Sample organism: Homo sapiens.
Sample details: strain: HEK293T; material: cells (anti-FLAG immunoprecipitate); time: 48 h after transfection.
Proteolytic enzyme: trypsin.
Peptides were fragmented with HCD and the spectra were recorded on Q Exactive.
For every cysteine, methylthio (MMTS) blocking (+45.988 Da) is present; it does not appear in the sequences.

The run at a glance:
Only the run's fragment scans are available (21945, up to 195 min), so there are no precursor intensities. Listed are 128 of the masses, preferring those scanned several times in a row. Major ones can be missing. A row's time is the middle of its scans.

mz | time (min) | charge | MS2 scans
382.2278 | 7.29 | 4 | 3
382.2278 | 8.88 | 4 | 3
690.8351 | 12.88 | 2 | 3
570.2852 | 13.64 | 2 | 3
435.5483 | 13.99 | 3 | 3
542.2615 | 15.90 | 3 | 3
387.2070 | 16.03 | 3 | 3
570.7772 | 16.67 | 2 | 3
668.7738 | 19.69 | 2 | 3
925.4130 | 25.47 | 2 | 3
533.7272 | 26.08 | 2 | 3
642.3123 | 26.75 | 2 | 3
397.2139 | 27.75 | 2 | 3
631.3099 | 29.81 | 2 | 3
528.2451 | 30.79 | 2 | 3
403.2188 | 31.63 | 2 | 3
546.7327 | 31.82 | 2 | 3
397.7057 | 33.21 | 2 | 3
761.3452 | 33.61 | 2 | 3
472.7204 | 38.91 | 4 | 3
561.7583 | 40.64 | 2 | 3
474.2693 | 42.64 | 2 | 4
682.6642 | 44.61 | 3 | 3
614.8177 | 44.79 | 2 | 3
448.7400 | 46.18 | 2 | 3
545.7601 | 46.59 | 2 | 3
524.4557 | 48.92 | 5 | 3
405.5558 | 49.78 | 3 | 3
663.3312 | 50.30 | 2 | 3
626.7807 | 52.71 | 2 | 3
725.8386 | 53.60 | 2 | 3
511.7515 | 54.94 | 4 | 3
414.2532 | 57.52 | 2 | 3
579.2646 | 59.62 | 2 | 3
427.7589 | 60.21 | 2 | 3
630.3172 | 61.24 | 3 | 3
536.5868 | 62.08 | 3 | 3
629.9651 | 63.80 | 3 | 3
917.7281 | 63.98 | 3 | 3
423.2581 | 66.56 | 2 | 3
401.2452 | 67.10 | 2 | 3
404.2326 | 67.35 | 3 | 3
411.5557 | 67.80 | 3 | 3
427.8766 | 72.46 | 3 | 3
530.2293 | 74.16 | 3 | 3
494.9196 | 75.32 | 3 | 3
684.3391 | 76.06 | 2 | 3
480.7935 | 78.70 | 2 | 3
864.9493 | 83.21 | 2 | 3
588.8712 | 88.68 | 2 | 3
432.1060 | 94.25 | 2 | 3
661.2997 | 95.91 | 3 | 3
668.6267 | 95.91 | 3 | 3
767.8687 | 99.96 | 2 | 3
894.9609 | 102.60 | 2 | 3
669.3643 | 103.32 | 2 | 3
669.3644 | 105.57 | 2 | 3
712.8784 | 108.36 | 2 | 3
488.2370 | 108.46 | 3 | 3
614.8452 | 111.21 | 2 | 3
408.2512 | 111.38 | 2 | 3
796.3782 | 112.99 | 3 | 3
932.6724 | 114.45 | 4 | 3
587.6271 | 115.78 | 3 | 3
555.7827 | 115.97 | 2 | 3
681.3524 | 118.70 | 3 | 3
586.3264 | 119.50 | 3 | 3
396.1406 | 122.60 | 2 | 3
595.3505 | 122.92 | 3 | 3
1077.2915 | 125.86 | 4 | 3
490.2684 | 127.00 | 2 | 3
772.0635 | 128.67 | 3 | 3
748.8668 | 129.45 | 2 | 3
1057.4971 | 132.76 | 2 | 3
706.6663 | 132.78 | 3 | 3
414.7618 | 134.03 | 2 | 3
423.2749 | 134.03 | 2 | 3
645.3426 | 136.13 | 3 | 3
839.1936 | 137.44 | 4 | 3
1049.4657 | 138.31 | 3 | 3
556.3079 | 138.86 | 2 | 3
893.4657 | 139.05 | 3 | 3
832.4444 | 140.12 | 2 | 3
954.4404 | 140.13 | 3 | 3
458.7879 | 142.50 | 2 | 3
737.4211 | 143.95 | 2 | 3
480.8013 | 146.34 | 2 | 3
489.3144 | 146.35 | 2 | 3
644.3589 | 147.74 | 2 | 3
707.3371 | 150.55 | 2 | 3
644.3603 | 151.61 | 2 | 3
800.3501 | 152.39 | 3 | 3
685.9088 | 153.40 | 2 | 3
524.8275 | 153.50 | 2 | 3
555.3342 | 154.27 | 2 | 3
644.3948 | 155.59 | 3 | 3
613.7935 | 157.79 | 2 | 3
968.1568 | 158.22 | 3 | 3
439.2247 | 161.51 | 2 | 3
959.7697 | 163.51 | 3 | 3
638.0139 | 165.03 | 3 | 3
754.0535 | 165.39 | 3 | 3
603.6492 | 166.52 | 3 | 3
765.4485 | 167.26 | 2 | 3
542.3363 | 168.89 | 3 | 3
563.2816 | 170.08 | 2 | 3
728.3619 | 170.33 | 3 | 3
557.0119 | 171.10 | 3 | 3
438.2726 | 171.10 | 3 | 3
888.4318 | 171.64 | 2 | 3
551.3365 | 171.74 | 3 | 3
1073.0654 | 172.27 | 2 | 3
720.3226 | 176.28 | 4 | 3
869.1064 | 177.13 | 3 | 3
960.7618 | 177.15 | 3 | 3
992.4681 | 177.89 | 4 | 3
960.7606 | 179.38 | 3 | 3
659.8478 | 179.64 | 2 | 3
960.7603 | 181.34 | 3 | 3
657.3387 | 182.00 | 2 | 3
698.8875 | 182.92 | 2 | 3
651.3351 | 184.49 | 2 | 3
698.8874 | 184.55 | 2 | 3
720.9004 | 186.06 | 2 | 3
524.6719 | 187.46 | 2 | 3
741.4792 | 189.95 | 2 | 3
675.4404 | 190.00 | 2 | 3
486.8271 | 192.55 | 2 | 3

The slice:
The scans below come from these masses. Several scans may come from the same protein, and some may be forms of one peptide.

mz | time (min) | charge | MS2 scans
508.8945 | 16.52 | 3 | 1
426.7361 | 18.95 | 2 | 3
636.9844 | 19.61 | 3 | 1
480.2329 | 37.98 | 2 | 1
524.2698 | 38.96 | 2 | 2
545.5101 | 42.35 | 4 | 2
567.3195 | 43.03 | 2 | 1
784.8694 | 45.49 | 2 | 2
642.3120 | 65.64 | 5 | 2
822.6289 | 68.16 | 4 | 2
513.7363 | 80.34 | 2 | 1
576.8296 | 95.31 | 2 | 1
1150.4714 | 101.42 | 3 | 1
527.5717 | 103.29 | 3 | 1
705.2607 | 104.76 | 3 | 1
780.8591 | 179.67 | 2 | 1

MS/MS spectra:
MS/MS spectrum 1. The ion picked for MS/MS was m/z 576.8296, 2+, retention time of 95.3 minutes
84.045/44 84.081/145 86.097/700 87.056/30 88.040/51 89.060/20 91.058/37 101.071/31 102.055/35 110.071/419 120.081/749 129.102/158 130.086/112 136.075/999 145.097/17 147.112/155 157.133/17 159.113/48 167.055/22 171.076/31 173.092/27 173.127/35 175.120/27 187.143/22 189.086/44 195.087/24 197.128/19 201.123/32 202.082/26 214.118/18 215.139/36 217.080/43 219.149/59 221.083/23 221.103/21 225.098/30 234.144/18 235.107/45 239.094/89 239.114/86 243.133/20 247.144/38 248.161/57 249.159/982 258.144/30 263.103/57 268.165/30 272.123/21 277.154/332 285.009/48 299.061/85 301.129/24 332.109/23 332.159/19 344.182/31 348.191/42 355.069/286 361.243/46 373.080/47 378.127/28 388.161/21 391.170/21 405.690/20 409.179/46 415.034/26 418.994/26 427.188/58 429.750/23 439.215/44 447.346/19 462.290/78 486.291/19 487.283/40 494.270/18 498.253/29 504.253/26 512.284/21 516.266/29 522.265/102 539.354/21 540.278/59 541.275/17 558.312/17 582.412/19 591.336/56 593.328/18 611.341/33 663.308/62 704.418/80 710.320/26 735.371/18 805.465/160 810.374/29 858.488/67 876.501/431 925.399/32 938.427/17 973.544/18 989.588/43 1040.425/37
Peak identities:
Y immonium: 136.075
a2: 249.159
L/I immonium: 86.097
y8: 876.501
b2: 277.154
y7: 805.465
y1-H2O: 129.102
y1: 147.112
K-NH3 immonium: 84.081
y1-NH3: 130.086
y6: 704.418
y4: 462.290
y8-H2O: 858.488
y2: 248.161
y5: 591.336
y3: 361.243
E-H2O immonium: 84.045
y9: 989.588
b3: 348.191
int(TL): 215.139
E immonium: 102.055
int(TLE): 344.182
int(AT): 173.092
y8-H2O++: 429.750
int(TL-CO): 187.143
int(LE): 243.133
int(TL-H2O): 197.128
y9-H2O++: 486.291
int(AT-CO): 145.097
Top hit: YLATLETLTK (99%)

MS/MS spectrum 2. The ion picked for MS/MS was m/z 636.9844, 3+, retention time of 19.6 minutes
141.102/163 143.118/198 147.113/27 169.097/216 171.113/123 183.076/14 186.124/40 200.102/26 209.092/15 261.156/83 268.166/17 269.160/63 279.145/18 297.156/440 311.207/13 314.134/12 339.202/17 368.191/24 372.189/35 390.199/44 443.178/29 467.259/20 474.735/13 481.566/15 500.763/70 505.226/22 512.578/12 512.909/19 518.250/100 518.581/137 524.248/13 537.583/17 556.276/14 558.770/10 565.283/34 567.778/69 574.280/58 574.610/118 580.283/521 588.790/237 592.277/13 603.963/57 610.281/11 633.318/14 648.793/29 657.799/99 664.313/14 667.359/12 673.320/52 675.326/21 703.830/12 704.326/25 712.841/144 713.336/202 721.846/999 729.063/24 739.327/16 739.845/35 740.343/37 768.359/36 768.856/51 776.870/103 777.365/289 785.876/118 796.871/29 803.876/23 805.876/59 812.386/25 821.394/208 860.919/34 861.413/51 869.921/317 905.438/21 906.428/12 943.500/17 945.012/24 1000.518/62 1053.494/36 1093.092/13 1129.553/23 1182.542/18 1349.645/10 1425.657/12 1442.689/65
Peak identities:
y13++: 721.846
y16+++: 580.283
int(PAQ): 297.156
y16++: 869.921
y14-NH3++: 777.365
int(AP): 169.097
y15++: 821.394
y13-NH3++: 713.336
a2: 143.118
int(AP-CO): 141.102
y13-H2O++: 712.841
b2: 171.113
y14++: 785.876
y14-H2O++: 776.870
y2: 261.156
y9++: 500.763
y13: 1442.689
y9: 1000.518
y17+++: 603.963
y12++: 673.320
y16-NH3++: 861.413
y3: 390.199
y3-H2O: 372.189
y10++: 565.283
y16-H2O++: 860.919
int(PSEE): 443.178
y1: 147.113
int(AQ): 200.102
y15-H2O++: 812.386
int(APAQ): 368.191
y10: 1129.553
y4: 505.226
y17++: 905.438
b5: 467.259
b3: 268.166
y8: 943.500
b4: 339.202
y10-H2O++: 556.276
y12-H2O++: 664.313
y5: 633.318
a4: 311.207
y13-NH3: 1425.657
int(PSE): 314.134
int(PAQPSE): 610.281
Top hit: VAPAQPSEEGPGRKDENK (99%)

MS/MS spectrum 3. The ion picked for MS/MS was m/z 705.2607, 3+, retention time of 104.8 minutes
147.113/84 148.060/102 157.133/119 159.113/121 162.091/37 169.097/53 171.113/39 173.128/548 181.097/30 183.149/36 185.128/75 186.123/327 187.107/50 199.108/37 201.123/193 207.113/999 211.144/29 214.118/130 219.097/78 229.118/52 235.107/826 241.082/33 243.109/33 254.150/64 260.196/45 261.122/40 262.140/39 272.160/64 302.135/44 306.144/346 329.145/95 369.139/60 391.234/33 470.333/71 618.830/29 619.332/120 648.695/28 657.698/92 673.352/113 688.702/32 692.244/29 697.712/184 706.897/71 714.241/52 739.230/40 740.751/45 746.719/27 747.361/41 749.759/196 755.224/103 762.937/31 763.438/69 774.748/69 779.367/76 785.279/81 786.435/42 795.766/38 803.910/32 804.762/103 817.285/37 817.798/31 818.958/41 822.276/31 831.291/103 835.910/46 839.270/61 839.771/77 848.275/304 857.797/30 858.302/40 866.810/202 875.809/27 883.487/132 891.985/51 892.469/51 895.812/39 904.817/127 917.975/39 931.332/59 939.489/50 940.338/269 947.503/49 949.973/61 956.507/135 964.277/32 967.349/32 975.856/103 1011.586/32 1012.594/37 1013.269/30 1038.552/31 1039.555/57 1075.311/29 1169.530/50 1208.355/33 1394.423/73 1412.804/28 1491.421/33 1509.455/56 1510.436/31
Peak identities:
a2: 207.113
b2: 235.107
b3: 306.144
y1: 148.060
y2: 219.097
y12: 1394.423
int(ALS): 272.160
int(ALS-H2O): 254.150
y13: 1509.455
int(SVD): 302.135
y13-H2O: 1491.421
y10: 1208.355
y8: 964.277
y9-H2O: 1075.311
Top hit: YAALSVDGEDENEGEDYAE with a calcium ion in place of two protons (+37.947 Da); the site is not settled (40%)

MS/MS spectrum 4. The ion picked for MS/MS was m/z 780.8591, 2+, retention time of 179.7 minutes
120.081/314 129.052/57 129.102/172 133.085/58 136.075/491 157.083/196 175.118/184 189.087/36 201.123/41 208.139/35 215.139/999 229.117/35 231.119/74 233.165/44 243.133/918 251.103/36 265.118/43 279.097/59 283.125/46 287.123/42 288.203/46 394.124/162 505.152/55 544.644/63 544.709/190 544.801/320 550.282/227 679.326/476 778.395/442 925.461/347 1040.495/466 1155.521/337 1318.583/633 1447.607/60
Peak identities:
a2: 215.139
b2: 243.133
y10: 1318.583
Y immonium: 136.075
y5: 679.326
y8: 1040.495
y6: 778.395
y7: 925.461
y9: 1155.521
F immonium: 120.081
y4: 550.282
y1: 175.118
int(YDD): 394.124
y11: 1447.607
int(YD): 279.097
y2: 288.203
int(VE-CO): 201.123
int(YD-CO): 251.103
int(VE): 229.117
Top hit: IEYDDFVECLLR (99%)

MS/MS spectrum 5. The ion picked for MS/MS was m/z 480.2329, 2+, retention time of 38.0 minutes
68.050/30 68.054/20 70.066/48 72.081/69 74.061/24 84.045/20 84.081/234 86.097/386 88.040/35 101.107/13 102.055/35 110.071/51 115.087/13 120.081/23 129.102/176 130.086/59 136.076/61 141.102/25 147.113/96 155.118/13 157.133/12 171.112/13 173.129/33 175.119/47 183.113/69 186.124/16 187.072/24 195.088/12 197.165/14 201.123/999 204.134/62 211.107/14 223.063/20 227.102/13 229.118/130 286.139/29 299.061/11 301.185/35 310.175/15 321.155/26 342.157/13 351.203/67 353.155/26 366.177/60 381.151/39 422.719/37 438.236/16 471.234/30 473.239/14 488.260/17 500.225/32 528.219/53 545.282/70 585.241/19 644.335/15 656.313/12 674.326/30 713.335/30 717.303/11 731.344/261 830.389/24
Peak identities:
a2: 201.123
L/I immonium: 86.097
y7: 731.344
K-NH3 immonium: 84.081
y1-H2O: 129.102
b2: 229.118
y1: 147.113
y5: 545.282
y3: 351.203
y2: 204.134
y7++: 366.177
y1-NH3: 130.086
H immonium: 110.071
int(GEGH): 381.151
y8++: 422.719
E immonium: 102.055
a1: 88.040
y7-H2O: 713.335
y6: 674.326
b3: 286.139
int(GE): 187.072
F immonium: 120.081
E-H2O immonium: 84.045
y4: 488.260
y2-H2O: 186.124
b2-H2O: 211.107
int(GHF): 342.157
int(LG): 171.112
K immonium: 101.107
y6-H2O: 656.313
int(GH): 195.088
Top hit: DLGEGHFGK (99%)

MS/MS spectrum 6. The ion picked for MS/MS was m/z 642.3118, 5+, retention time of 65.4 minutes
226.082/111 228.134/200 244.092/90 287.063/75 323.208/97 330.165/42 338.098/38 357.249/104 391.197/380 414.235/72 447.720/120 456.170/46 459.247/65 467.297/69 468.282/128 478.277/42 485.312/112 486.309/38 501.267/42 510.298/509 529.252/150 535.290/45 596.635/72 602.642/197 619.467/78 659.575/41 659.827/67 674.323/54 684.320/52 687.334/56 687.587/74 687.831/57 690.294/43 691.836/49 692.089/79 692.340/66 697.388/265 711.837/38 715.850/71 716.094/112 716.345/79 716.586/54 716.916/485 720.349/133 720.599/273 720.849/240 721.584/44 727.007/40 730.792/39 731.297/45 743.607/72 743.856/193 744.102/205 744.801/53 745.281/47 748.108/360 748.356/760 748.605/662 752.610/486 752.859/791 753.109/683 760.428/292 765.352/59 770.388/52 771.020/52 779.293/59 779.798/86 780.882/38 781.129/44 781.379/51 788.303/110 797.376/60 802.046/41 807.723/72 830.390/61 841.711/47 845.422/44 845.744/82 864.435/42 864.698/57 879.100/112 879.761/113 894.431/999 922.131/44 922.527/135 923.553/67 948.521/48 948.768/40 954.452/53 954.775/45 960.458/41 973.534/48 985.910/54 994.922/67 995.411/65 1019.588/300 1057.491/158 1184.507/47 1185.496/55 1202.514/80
Peak identities:
y9++: 510.298
y13++: 716.916
y9: 1019.588
y14++: 760.428
y6: 697.388
y16+++: 602.642
y8: 922.527
y4-NH3: 468.282
y4: 485.312
y23+++: 879.100
y3: 357.249
int(KPP): 323.208
int(PTSK): 414.235
y21+++: 807.723
y4-H2O: 467.297
int(PPKPD): 535.290
y22+++: 845.422
b3: 330.165
y13+++: 478.277
y19+++: 727.007
Top hit: SLENETLNKEEDCHSPTSKPPKPDQPLK (99%)

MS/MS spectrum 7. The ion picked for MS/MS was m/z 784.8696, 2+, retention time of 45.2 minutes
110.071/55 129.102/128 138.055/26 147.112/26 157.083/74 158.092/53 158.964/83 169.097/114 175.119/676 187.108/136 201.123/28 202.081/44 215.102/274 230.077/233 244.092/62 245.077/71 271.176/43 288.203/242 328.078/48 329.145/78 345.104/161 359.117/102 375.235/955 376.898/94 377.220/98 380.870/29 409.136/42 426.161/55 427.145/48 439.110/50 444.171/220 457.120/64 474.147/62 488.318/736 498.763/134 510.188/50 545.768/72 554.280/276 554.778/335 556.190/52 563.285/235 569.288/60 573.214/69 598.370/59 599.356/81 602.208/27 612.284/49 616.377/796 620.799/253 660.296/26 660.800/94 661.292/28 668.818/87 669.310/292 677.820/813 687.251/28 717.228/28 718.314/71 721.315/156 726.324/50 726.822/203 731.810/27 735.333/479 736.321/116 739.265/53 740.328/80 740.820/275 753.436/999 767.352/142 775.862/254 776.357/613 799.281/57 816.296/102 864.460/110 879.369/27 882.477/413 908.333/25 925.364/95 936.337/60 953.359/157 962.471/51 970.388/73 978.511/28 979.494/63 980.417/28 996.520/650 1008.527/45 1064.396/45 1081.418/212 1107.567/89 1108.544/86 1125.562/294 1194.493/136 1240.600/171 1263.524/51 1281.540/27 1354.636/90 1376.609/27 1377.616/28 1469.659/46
Peak identities:
y6: 753.436
y3: 375.235
y11++: 677.820
y5: 616.377
y4: 488.318
y1: 175.119
y8: 996.520
prec-NH3++: 776.357
y12++: 735.333
y7: 882.477
y9-H2O++ M+1: 554.778
y9: 1125.562
y11-NH3++: 669.310
y9-H2O++: 554.280
b2: 215.102
prec-H2O++: 775.862
y10++: 620.799
y2: 288.203
y9++: 563.285
int(DN): 230.077
b4: 444.171
b9: 1081.418
y12-NH3++: 726.822
y10: 1240.600
int(DND): 345.104
b8: 953.359
b10: 1194.493
a2: 187.108
y8++: 498.763
y7-H2O: 864.460
int(NDE): 359.117
b7: 816.296
y6++: 377.220
a8: 925.364
y11: 1354.636
y11-H2O++: 668.818
y9-NH3: 1108.544
y5-NH3: 599.356
b3: 329.145
int(DE): 245.077
b5: 573.214
y8-NH3: 979.494
int(DNDE): 474.147
int(EN): 244.092
b8-NH3: 936.337
y5-H2O: 598.370
b7-NH3: 799.281
b4-H2O: 426.161
H immonium: 110.071
y1-NH3: 158.092
b5-NH3: 556.190
b11-H2O: 1263.524
y12-H2O++: 726.324
y10-NH3++: 612.284
b4-NH3: 427.145
y12: 1469.659
b9-NH3: 1064.396
int(DN-CO): 202.081
y2-NH3: 271.176
b6: 687.251
int(LS): 201.123
y8-H2O: 978.511
b12-H2O M+1: 1377.616
b12-H2O: 1376.609
b11: 1281.540
Top hit: VDNDENEHQLSLR (99%)

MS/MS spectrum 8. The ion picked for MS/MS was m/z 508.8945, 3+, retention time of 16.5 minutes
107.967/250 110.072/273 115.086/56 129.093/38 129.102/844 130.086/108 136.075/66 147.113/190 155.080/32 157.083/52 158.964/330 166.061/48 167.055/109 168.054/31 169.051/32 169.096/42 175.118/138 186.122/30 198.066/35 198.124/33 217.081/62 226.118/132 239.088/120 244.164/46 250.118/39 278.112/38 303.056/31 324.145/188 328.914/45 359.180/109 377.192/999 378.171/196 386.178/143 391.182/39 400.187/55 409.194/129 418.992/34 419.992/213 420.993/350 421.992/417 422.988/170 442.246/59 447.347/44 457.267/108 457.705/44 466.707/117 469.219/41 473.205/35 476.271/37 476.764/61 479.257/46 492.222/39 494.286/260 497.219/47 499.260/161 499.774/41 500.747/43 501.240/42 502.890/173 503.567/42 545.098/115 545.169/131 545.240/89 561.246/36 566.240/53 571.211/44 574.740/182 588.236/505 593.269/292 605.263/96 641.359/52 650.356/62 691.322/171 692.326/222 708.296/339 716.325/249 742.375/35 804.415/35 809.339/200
Peak identities:
y2: 377.192
b5: 588.236
y5: 708.296
y4: 593.269
b6: 716.325
y6: 809.339
b10++: 574.740
prec-H2O+++: 502.890
b3: 386.178
y1: 175.118
b7++: 409.194
b8++: 466.707
y2-H2O: 359.180
b7-H2O++: 400.187
b10-NH3++: 566.240
b8-H2O++: 457.705
b5-NH3: 571.211
y7++: 469.219
y3: 492.222
y9-H2O++: 561.246
b4: 473.205
Top hit: NRDSDKTDTDW[Oxidation]R (90%)

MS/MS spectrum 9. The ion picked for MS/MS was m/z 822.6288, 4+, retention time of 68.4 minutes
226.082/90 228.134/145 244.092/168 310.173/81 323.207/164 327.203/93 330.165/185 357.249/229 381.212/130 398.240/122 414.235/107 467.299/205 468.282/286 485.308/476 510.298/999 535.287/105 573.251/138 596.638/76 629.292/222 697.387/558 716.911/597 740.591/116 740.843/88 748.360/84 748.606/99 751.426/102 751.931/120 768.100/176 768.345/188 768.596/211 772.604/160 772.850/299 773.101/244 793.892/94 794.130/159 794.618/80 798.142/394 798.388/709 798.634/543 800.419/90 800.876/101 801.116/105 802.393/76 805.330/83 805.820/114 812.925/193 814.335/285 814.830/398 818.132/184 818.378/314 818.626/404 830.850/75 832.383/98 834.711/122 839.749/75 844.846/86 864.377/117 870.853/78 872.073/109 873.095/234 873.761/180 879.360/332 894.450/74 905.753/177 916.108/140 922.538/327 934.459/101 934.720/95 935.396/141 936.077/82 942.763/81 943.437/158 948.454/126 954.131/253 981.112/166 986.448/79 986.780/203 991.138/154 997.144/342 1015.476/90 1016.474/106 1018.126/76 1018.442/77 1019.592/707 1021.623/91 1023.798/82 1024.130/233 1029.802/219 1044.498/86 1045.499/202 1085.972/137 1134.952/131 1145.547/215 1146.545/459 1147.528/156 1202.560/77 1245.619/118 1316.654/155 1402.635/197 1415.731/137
Compared with scan 6, the neutral mass is about 79.96 Da heavier. The peaks in common include scan 6's b3, y3, y4, y6, y8, y9, y9++ and y13++. Shifted by that mass, divided by the ion's charge: scan 6's y14++ to 800.419, y16+++ to 629.292, y22+++ to 872.073, y23+++ to 905.753.
Peak identities:
y9++: 510.298
prec-H3PO4++++ M+1: 798.388
y9: 1019.592
y13++: 716.911
y6: 697.387
prec-H3PO4++++ M+2: 798.634
y4: 485.308
prec-NH3++++ M+1: 818.626
prec-H3PO4++++: 798.142
b15-H3PO4++: 879.360
y8: 922.538
prec-NH3++++: 818.378
y26++++ M+1: 772.850
y4-NH3: 468.282
y26++++ M+2: 773.101
y3: 357.249
y16+++: 629.292
y26+++: 1029.802
y4-H2O: 467.299
y25+++: 986.780
b12: 1402.635
b3: 330.165
prec-H2O++++: 818.132
y23+++: 905.753
int(EN): 244.092
int(KPP): 323.207
y26++++: 772.604
y16++: 943.437
int(LN): 228.134
b5: 573.251
b19-H3PO4++: 1085.972
b19++: 1134.952
y14-H3PO4++ M+1: 751.931
b22+++: 864.377
y22+++: 872.073
int(PTSK): 414.235
y18-H3PO4++: 1016.474
int(PPKPD): 535.287
y14-H3PO4++: 751.426
y27++++: 800.876
int(EN-H2O): 226.082
y14++: 800.419
b14++: 844.846
y16-H3PO4++: 894.450
Top hit: SLENETLNKEEDCHS[Phospho]PTSKPPKPDQPLK (90%)

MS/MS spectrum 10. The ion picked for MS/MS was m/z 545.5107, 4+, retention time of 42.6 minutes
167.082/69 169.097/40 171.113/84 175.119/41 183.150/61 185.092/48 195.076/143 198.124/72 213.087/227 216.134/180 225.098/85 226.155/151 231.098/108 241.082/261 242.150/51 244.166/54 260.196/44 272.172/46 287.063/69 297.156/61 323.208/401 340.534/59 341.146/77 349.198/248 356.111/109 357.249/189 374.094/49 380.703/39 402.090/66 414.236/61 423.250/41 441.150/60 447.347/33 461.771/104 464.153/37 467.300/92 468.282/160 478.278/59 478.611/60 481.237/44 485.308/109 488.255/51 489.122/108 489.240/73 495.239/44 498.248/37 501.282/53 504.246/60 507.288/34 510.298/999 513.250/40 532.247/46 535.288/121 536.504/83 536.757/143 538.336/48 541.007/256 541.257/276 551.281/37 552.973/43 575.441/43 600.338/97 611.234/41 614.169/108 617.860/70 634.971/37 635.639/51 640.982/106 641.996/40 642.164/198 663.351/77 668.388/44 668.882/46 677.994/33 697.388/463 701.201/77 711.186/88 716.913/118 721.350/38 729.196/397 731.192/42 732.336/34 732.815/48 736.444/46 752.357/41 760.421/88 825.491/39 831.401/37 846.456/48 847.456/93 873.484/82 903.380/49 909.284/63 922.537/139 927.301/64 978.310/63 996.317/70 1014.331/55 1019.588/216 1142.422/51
Against scan 6, this peptide measures about 1028.51 Da lighter. The peaks in common include scan 6's y4, y6, y8, y9, y9++, y13++, y13+++ and y14++.
Peak identities:
y9++: 510.298
y6: 697.388
int(KPP): 323.208
b6-H2O: 729.196
prec-NH3++++: 541.257
b2-H2O: 241.082
prec-H2O++++: 541.007
y6++: 349.198
int(PD): 213.087
y9: 1019.588
b5-H2O: 642.164
y3: 357.249
int(SK): 216.134
y4-NH3: 468.282
int(KP): 226.155
y8: 922.537
int(PPKPD): 535.288
y13++: 716.913
b3-H2O: 356.111
y4: 485.308
a2: 231.098
int(DCHS): 489.122
y17+++: 640.982
y8++: 461.771
y5: 600.338
y4-H2O: 467.300
y14++: 760.421
int(HS): 225.098
int(PDQ): 341.146
int(SK-H2O): 198.124
y11++: 617.860
int(CH): 287.063
int(SP-H2O): 167.082
int(DCH): 402.090
b8-H2O: 927.301
int(PTSK): 414.236
y13+++ M+1: 478.611
y9+++: 340.534
y13+++: 478.278
b9-H2O: 1014.331
b10-H2O: 1142.422
b16-NH3++: 903.380
int(CHS): 374.094
int(SP): 185.092
b13-H2O++: 732.815
y2: 260.196
y12++: 668.388
y15+++: 552.973
y18++++: 513.250
b8-H2O++: 464.153
int(PDQPL): 551.281
y14+++: 507.288
Top hit: EEDCHSPTSKPPKPDQPLK (99%)

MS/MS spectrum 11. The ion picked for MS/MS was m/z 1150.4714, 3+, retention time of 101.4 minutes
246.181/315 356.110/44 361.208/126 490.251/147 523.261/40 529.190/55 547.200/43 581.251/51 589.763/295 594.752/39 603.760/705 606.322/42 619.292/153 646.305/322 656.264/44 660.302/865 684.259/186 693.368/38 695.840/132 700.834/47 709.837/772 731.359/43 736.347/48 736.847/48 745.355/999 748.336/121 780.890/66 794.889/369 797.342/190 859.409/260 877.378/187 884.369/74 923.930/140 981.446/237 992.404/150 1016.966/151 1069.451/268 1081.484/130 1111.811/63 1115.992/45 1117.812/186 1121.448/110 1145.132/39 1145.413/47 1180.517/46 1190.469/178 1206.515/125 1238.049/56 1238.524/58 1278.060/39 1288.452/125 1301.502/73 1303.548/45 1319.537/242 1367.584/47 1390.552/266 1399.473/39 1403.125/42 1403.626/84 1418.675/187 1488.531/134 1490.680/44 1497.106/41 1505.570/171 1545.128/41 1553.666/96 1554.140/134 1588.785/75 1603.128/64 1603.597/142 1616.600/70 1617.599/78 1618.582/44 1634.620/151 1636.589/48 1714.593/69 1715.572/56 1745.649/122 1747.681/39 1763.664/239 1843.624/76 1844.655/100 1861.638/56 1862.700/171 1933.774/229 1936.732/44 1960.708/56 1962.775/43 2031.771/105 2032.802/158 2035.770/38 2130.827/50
Peak identities:
b15++: 745.355
b13++: 660.302
b14++: 709.837
b12++: 603.760
b16++: 794.889
y2: 246.181
b11: 1069.451
y12-H3PO4: 1390.552
b17++: 859.409
y15-H3PO4: 1763.664
b19++: 981.446
y17-H3PO4: 1933.774
b8: 797.342
b14: 1418.675
y7: 877.378
prec-H3PO4+++: 1117.812
b7: 684.259
y10-H3PO4: 1190.469
y13-H3PO4: 1505.570
y5: 619.292
b20++: 1016.966
y14-H3PO4: 1634.620
y8: 992.404
y4: 490.251
b18++: 923.930
y12: 1488.531
b21++: 1081.484
y3: 361.208
b12: 1206.515
y10: 1288.452
y6: 748.336
y9: 1121.448
y25-H3PO4++ M+1: 1403.626
y15-H2O: 1843.624
b16: 1588.785
b9: 884.369
y14-H2O: 1714.593
y16: 1960.708
y14-NH3: 1715.572
y15: 1861.638
b6-H2O: 529.190
y18: 2130.827
b15-NH3++: 736.847
b15-H2O++: 736.347
b14-H2O++: 700.834
b23-H3PO4++: 1180.517
b22-H3PO4++: 1115.992
a7: 656.264
b6: 547.200
y25-H3PO4++: 1403.125
y11-H2O: 1399.473
b12-H2O++: 594.752
Top hit: CGSGPVHISGQHLVAVEEDAES[Phospho]EDEEEEDVK (99%)

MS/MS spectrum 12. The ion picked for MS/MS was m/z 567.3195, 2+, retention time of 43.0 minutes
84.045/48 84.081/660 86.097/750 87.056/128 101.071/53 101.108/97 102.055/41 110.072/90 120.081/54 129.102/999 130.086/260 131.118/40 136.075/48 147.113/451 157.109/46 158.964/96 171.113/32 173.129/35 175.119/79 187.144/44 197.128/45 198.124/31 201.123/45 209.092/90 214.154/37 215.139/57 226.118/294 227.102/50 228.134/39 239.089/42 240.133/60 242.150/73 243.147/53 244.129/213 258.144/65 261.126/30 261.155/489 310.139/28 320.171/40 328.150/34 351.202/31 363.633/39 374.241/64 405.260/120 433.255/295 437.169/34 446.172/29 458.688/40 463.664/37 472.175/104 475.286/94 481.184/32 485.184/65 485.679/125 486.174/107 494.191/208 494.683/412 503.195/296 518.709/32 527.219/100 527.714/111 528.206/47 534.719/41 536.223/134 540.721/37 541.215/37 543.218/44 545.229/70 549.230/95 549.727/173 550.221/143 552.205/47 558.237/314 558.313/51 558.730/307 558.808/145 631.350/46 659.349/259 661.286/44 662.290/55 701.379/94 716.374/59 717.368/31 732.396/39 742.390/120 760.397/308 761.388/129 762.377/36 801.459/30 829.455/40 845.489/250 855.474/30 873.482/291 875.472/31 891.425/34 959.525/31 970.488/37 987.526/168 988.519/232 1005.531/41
Peak identities:
y1-H2O: 129.102
L/I immonium: 86.097
K-NH3 immonium: 84.081
y2: 261.155
y1: 147.113
b6: 760.397
b3: 433.255
b7: 873.482
y1-NH3: 130.086
b5: 659.349
a7: 845.489
y2-NH3: 244.129
b8: 987.526
prec-NH3++: 558.808
N immonium: 87.056
a3: 405.260
b6-H2O: 742.390
K immonium: 101.108
y6: 701.379
y4: 475.286
y3: 374.241
y2-H2O: 243.147
prec-H2O++: 558.313
E-H2O immonium: 84.045
Y immonium: 136.075
E immonium: 102.055
b2: 320.171
int(PET): 328.150
y8-H2O: 959.525
b7-H2O: 855.474
int(PET-H2O): 310.139
Top hit: RYIPETLNK (99%)

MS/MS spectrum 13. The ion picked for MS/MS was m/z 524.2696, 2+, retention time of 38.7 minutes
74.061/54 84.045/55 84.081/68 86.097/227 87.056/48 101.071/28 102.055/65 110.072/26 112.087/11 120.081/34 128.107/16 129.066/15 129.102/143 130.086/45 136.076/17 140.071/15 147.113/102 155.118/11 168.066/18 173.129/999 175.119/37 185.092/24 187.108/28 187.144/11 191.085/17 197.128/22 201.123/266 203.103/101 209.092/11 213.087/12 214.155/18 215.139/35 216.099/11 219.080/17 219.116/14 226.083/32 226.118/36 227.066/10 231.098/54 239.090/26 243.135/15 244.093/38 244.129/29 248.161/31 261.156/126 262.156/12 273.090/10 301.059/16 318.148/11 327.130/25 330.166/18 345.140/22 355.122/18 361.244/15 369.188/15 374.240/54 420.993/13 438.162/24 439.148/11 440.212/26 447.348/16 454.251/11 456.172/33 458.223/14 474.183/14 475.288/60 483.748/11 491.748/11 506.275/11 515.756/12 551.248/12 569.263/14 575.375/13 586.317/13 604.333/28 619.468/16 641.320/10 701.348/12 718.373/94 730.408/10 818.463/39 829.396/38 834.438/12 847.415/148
Peak identities:
a2: 173.129
b2: 201.123
L/I immonium: 86.097
y7: 847.415
y1-H2O: 129.102
y2: 261.156
y1: 147.113
int(ET-CO): 203.103
y6: 718.373
K-NH3 immonium: 84.081
E immonium: 102.055
y4: 475.288
E-H2O immonium: 84.045
T immonium: 74.061
y3: 374.240
int(ET): 231.098
N immonium: 87.056
y1-NH3: 130.086
int(EN): 244.093
int(TL): 215.139
int(EN-H2O): 226.083
y2-NH3: 244.129
y5: 604.333
int(NET-H2O): 327.130
int(TL-H2O): 197.128
int(NET): 345.140
b3: 330.166
int(LE): 243.135
int(NETL): 458.223
int(ENET): 474.183
y5-H2O: 586.317
prec-NH3++: 515.756
y6-NH3: 701.348
int(ET-H2O): 213.087
int(EN-CO): 216.099
int(TL-CO): 187.144
Top hit: SLENETLNK (99%)

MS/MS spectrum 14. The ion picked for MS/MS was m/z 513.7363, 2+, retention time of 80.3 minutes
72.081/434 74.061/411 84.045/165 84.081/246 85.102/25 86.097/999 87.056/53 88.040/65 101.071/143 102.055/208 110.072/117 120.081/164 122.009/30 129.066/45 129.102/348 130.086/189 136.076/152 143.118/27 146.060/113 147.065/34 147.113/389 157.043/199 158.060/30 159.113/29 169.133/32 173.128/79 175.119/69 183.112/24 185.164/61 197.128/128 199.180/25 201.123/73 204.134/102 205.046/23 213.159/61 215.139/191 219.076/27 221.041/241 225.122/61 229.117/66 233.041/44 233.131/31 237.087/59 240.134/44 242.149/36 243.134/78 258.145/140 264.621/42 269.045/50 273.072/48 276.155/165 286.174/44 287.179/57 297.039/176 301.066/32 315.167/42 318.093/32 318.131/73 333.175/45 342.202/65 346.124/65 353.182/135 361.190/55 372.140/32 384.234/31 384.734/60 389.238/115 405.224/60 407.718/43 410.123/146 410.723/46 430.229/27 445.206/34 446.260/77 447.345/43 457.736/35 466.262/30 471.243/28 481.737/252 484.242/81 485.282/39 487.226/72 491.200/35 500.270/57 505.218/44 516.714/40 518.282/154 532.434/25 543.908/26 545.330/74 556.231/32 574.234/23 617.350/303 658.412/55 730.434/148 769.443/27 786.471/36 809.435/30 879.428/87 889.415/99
Peak identities:
L/I immonium: 86.097
V immonium: 72.081
y1: 147.113
y1-H2O: 129.102
y5: 617.350
prec-CH4SO++: 481.737
K-NH3 immonium: 84.081
E immonium: 102.055
y1-NH3: 130.086
b2: 297.039
y2: 276.155
E-H2O immonium: 84.045
y4: 518.282
y6: 730.434
b3: 410.123
y2-H2O: 258.145
y3: 389.238
y7: 879.428
b3-CH4SO: 346.124
int(LVE): 342.202
y4-H2O: 500.270
a2: 269.045
prec-NH3++: 505.218
b2-CH4SO: 233.041
int(CLVE): 491.200
int(VEIE): 471.243
b5-CH4SO: 574.234
Top hit: M[Oxidation]CLVEIEK (99%)

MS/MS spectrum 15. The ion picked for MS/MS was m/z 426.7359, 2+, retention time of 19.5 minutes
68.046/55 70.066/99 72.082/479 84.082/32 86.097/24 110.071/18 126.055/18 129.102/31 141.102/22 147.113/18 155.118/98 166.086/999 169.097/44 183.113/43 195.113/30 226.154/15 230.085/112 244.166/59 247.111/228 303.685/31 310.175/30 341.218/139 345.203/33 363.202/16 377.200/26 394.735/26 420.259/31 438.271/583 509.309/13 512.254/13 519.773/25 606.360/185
Peak identities:
y4: 438.271
V immonium: 72.082
b2: 247.111
y6: 606.360
y3: 341.218
P immonium: 70.066
y2: 244.166
int(PA): 169.097
b2-CH4SO: 183.113
y7-CH4SO++: 345.203
K-NH3 immonium: 84.082
y6++: 303.685
y1-H2O: 129.102
y4-H2O: 420.259
int(PP): 195.113
y7++: 377.200
prec-CH4SO++: 394.735
int(PA-CO): 141.102
y1: 147.113
int(PAPP): 363.202
y2-H2O: 226.154
y5: 509.309
b5: 512.254
Top hit: VM[Oxidation]PAPPPK (99%)

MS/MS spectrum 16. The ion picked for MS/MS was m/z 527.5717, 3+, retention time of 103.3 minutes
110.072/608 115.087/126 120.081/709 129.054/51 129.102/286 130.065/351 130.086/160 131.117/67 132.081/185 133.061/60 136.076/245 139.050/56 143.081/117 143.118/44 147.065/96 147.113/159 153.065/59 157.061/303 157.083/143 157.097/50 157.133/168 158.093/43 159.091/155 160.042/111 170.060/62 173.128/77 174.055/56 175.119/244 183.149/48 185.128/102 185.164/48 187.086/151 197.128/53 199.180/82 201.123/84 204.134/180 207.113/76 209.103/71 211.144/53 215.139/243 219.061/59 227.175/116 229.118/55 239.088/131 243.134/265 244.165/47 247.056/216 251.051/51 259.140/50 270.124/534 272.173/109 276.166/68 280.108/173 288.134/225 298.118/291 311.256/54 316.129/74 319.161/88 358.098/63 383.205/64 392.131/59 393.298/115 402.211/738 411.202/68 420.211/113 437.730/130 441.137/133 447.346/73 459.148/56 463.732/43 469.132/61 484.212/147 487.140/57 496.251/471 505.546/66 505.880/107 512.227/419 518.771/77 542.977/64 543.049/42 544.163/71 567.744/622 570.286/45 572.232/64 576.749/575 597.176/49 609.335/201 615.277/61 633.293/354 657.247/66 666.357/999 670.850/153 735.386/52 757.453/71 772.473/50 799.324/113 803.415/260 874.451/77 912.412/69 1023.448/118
Peak identities:
y6: 666.357
y7++: 402.211
y10-H2O++: 567.744
H immonium: 110.072
y10++: 576.749
y4: 496.251
y9++: 512.227
y11++: 633.293
b2-H2O: 298.118
int(IE): 243.134
y7: 803.415
Y immonium: 136.076
y1: 175.119
int(IE-CO): 215.139
a2: 288.134
y5: 609.335
W immonium: 159.091
y8++: 437.730
y9: 1023.448
y8: 874.451
b2: 316.129
int(AH): 209.103
y2: 276.166
b3-H2O: 411.202
int(CAH): 358.098
int(IEC): 392.131
int(ECAH): 487.140
y2-NH3: 259.140
y1-NH3: 158.093
Top hit: EWIECAHGIGYTR (99%)

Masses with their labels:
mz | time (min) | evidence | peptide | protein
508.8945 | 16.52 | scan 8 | NRDSDKTDTDW[Oxidation]R | EIF4B
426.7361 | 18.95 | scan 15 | VM[Oxidation]PAPPPK | EIF4B
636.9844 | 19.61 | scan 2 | VAPAQPSEEGPGRKDENK | EIF4B
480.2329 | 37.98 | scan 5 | DLGEGHFGK | JAK1 (or a close relative)
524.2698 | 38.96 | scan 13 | SLENETLNK | EIF4B
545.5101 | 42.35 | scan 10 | EEDCHSPTSKPPKPDQPLK | EIF4B
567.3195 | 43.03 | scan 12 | RYIPETLNK | JAK1
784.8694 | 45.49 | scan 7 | VDNDENEHQLSLR | NPM1
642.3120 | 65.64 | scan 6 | SLENETLNKEEDCHSPTSKPPKPDQPLK | EIF4B
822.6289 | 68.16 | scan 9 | SLENETLNKEEDCHS[Phospho]PTSKPPKPDQPLK | EIF4B
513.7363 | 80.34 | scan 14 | M[Oxidation]CLVEIEK | NDUFS1
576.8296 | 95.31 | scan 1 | YLATLETLTK | JAK1
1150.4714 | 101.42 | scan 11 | CGSGPVHISGQHLVAVEEDAES[Phospho]EDEEEEDVK | NPM1
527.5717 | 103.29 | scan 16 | EWIECAHGIGYTR | NDUFS5
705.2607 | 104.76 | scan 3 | YAALSVDGEDENEGEDYAE, carrying a calcium ion in place of two protons (+37.947 Da) at an undetermined site (only a guess) | EIF4B, if the peptide is right
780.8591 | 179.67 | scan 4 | IEYDDFVECLLR | NDUFS5

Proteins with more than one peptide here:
- Scans 1, 5 and 12: 3 peptides of Tyrosine-protein kinase JAK1 (JAK1, P23458). These scans cover residues 219-227, 270-279 and 880-888 of its 1154 residues. 1 of the peptides could also come from a close relative.
- Scans 2, 6, 8, 9, 10, 13 and 15: 6 peptides of Eukaryotic translation initiation factor 4B (EIF4B, P23588). These scans cover residues 189-200, 445-480 and 512-529 of its 611 residues. Scan 3 may belong here too.
- Scans 4 and 16: 2 peptides of NADH dehydrogenase [ubiquinone] iron-sulfur protein 5 (NDUFS5, O43920). These scans cover residues 39-51 and 58-69 of its 106 residues.
- Scans 7 and 11: 2 peptides of Nucleophosmin (NPM1, P06748). These scans cover residues 33-45 and 104-134 of its 294 residues.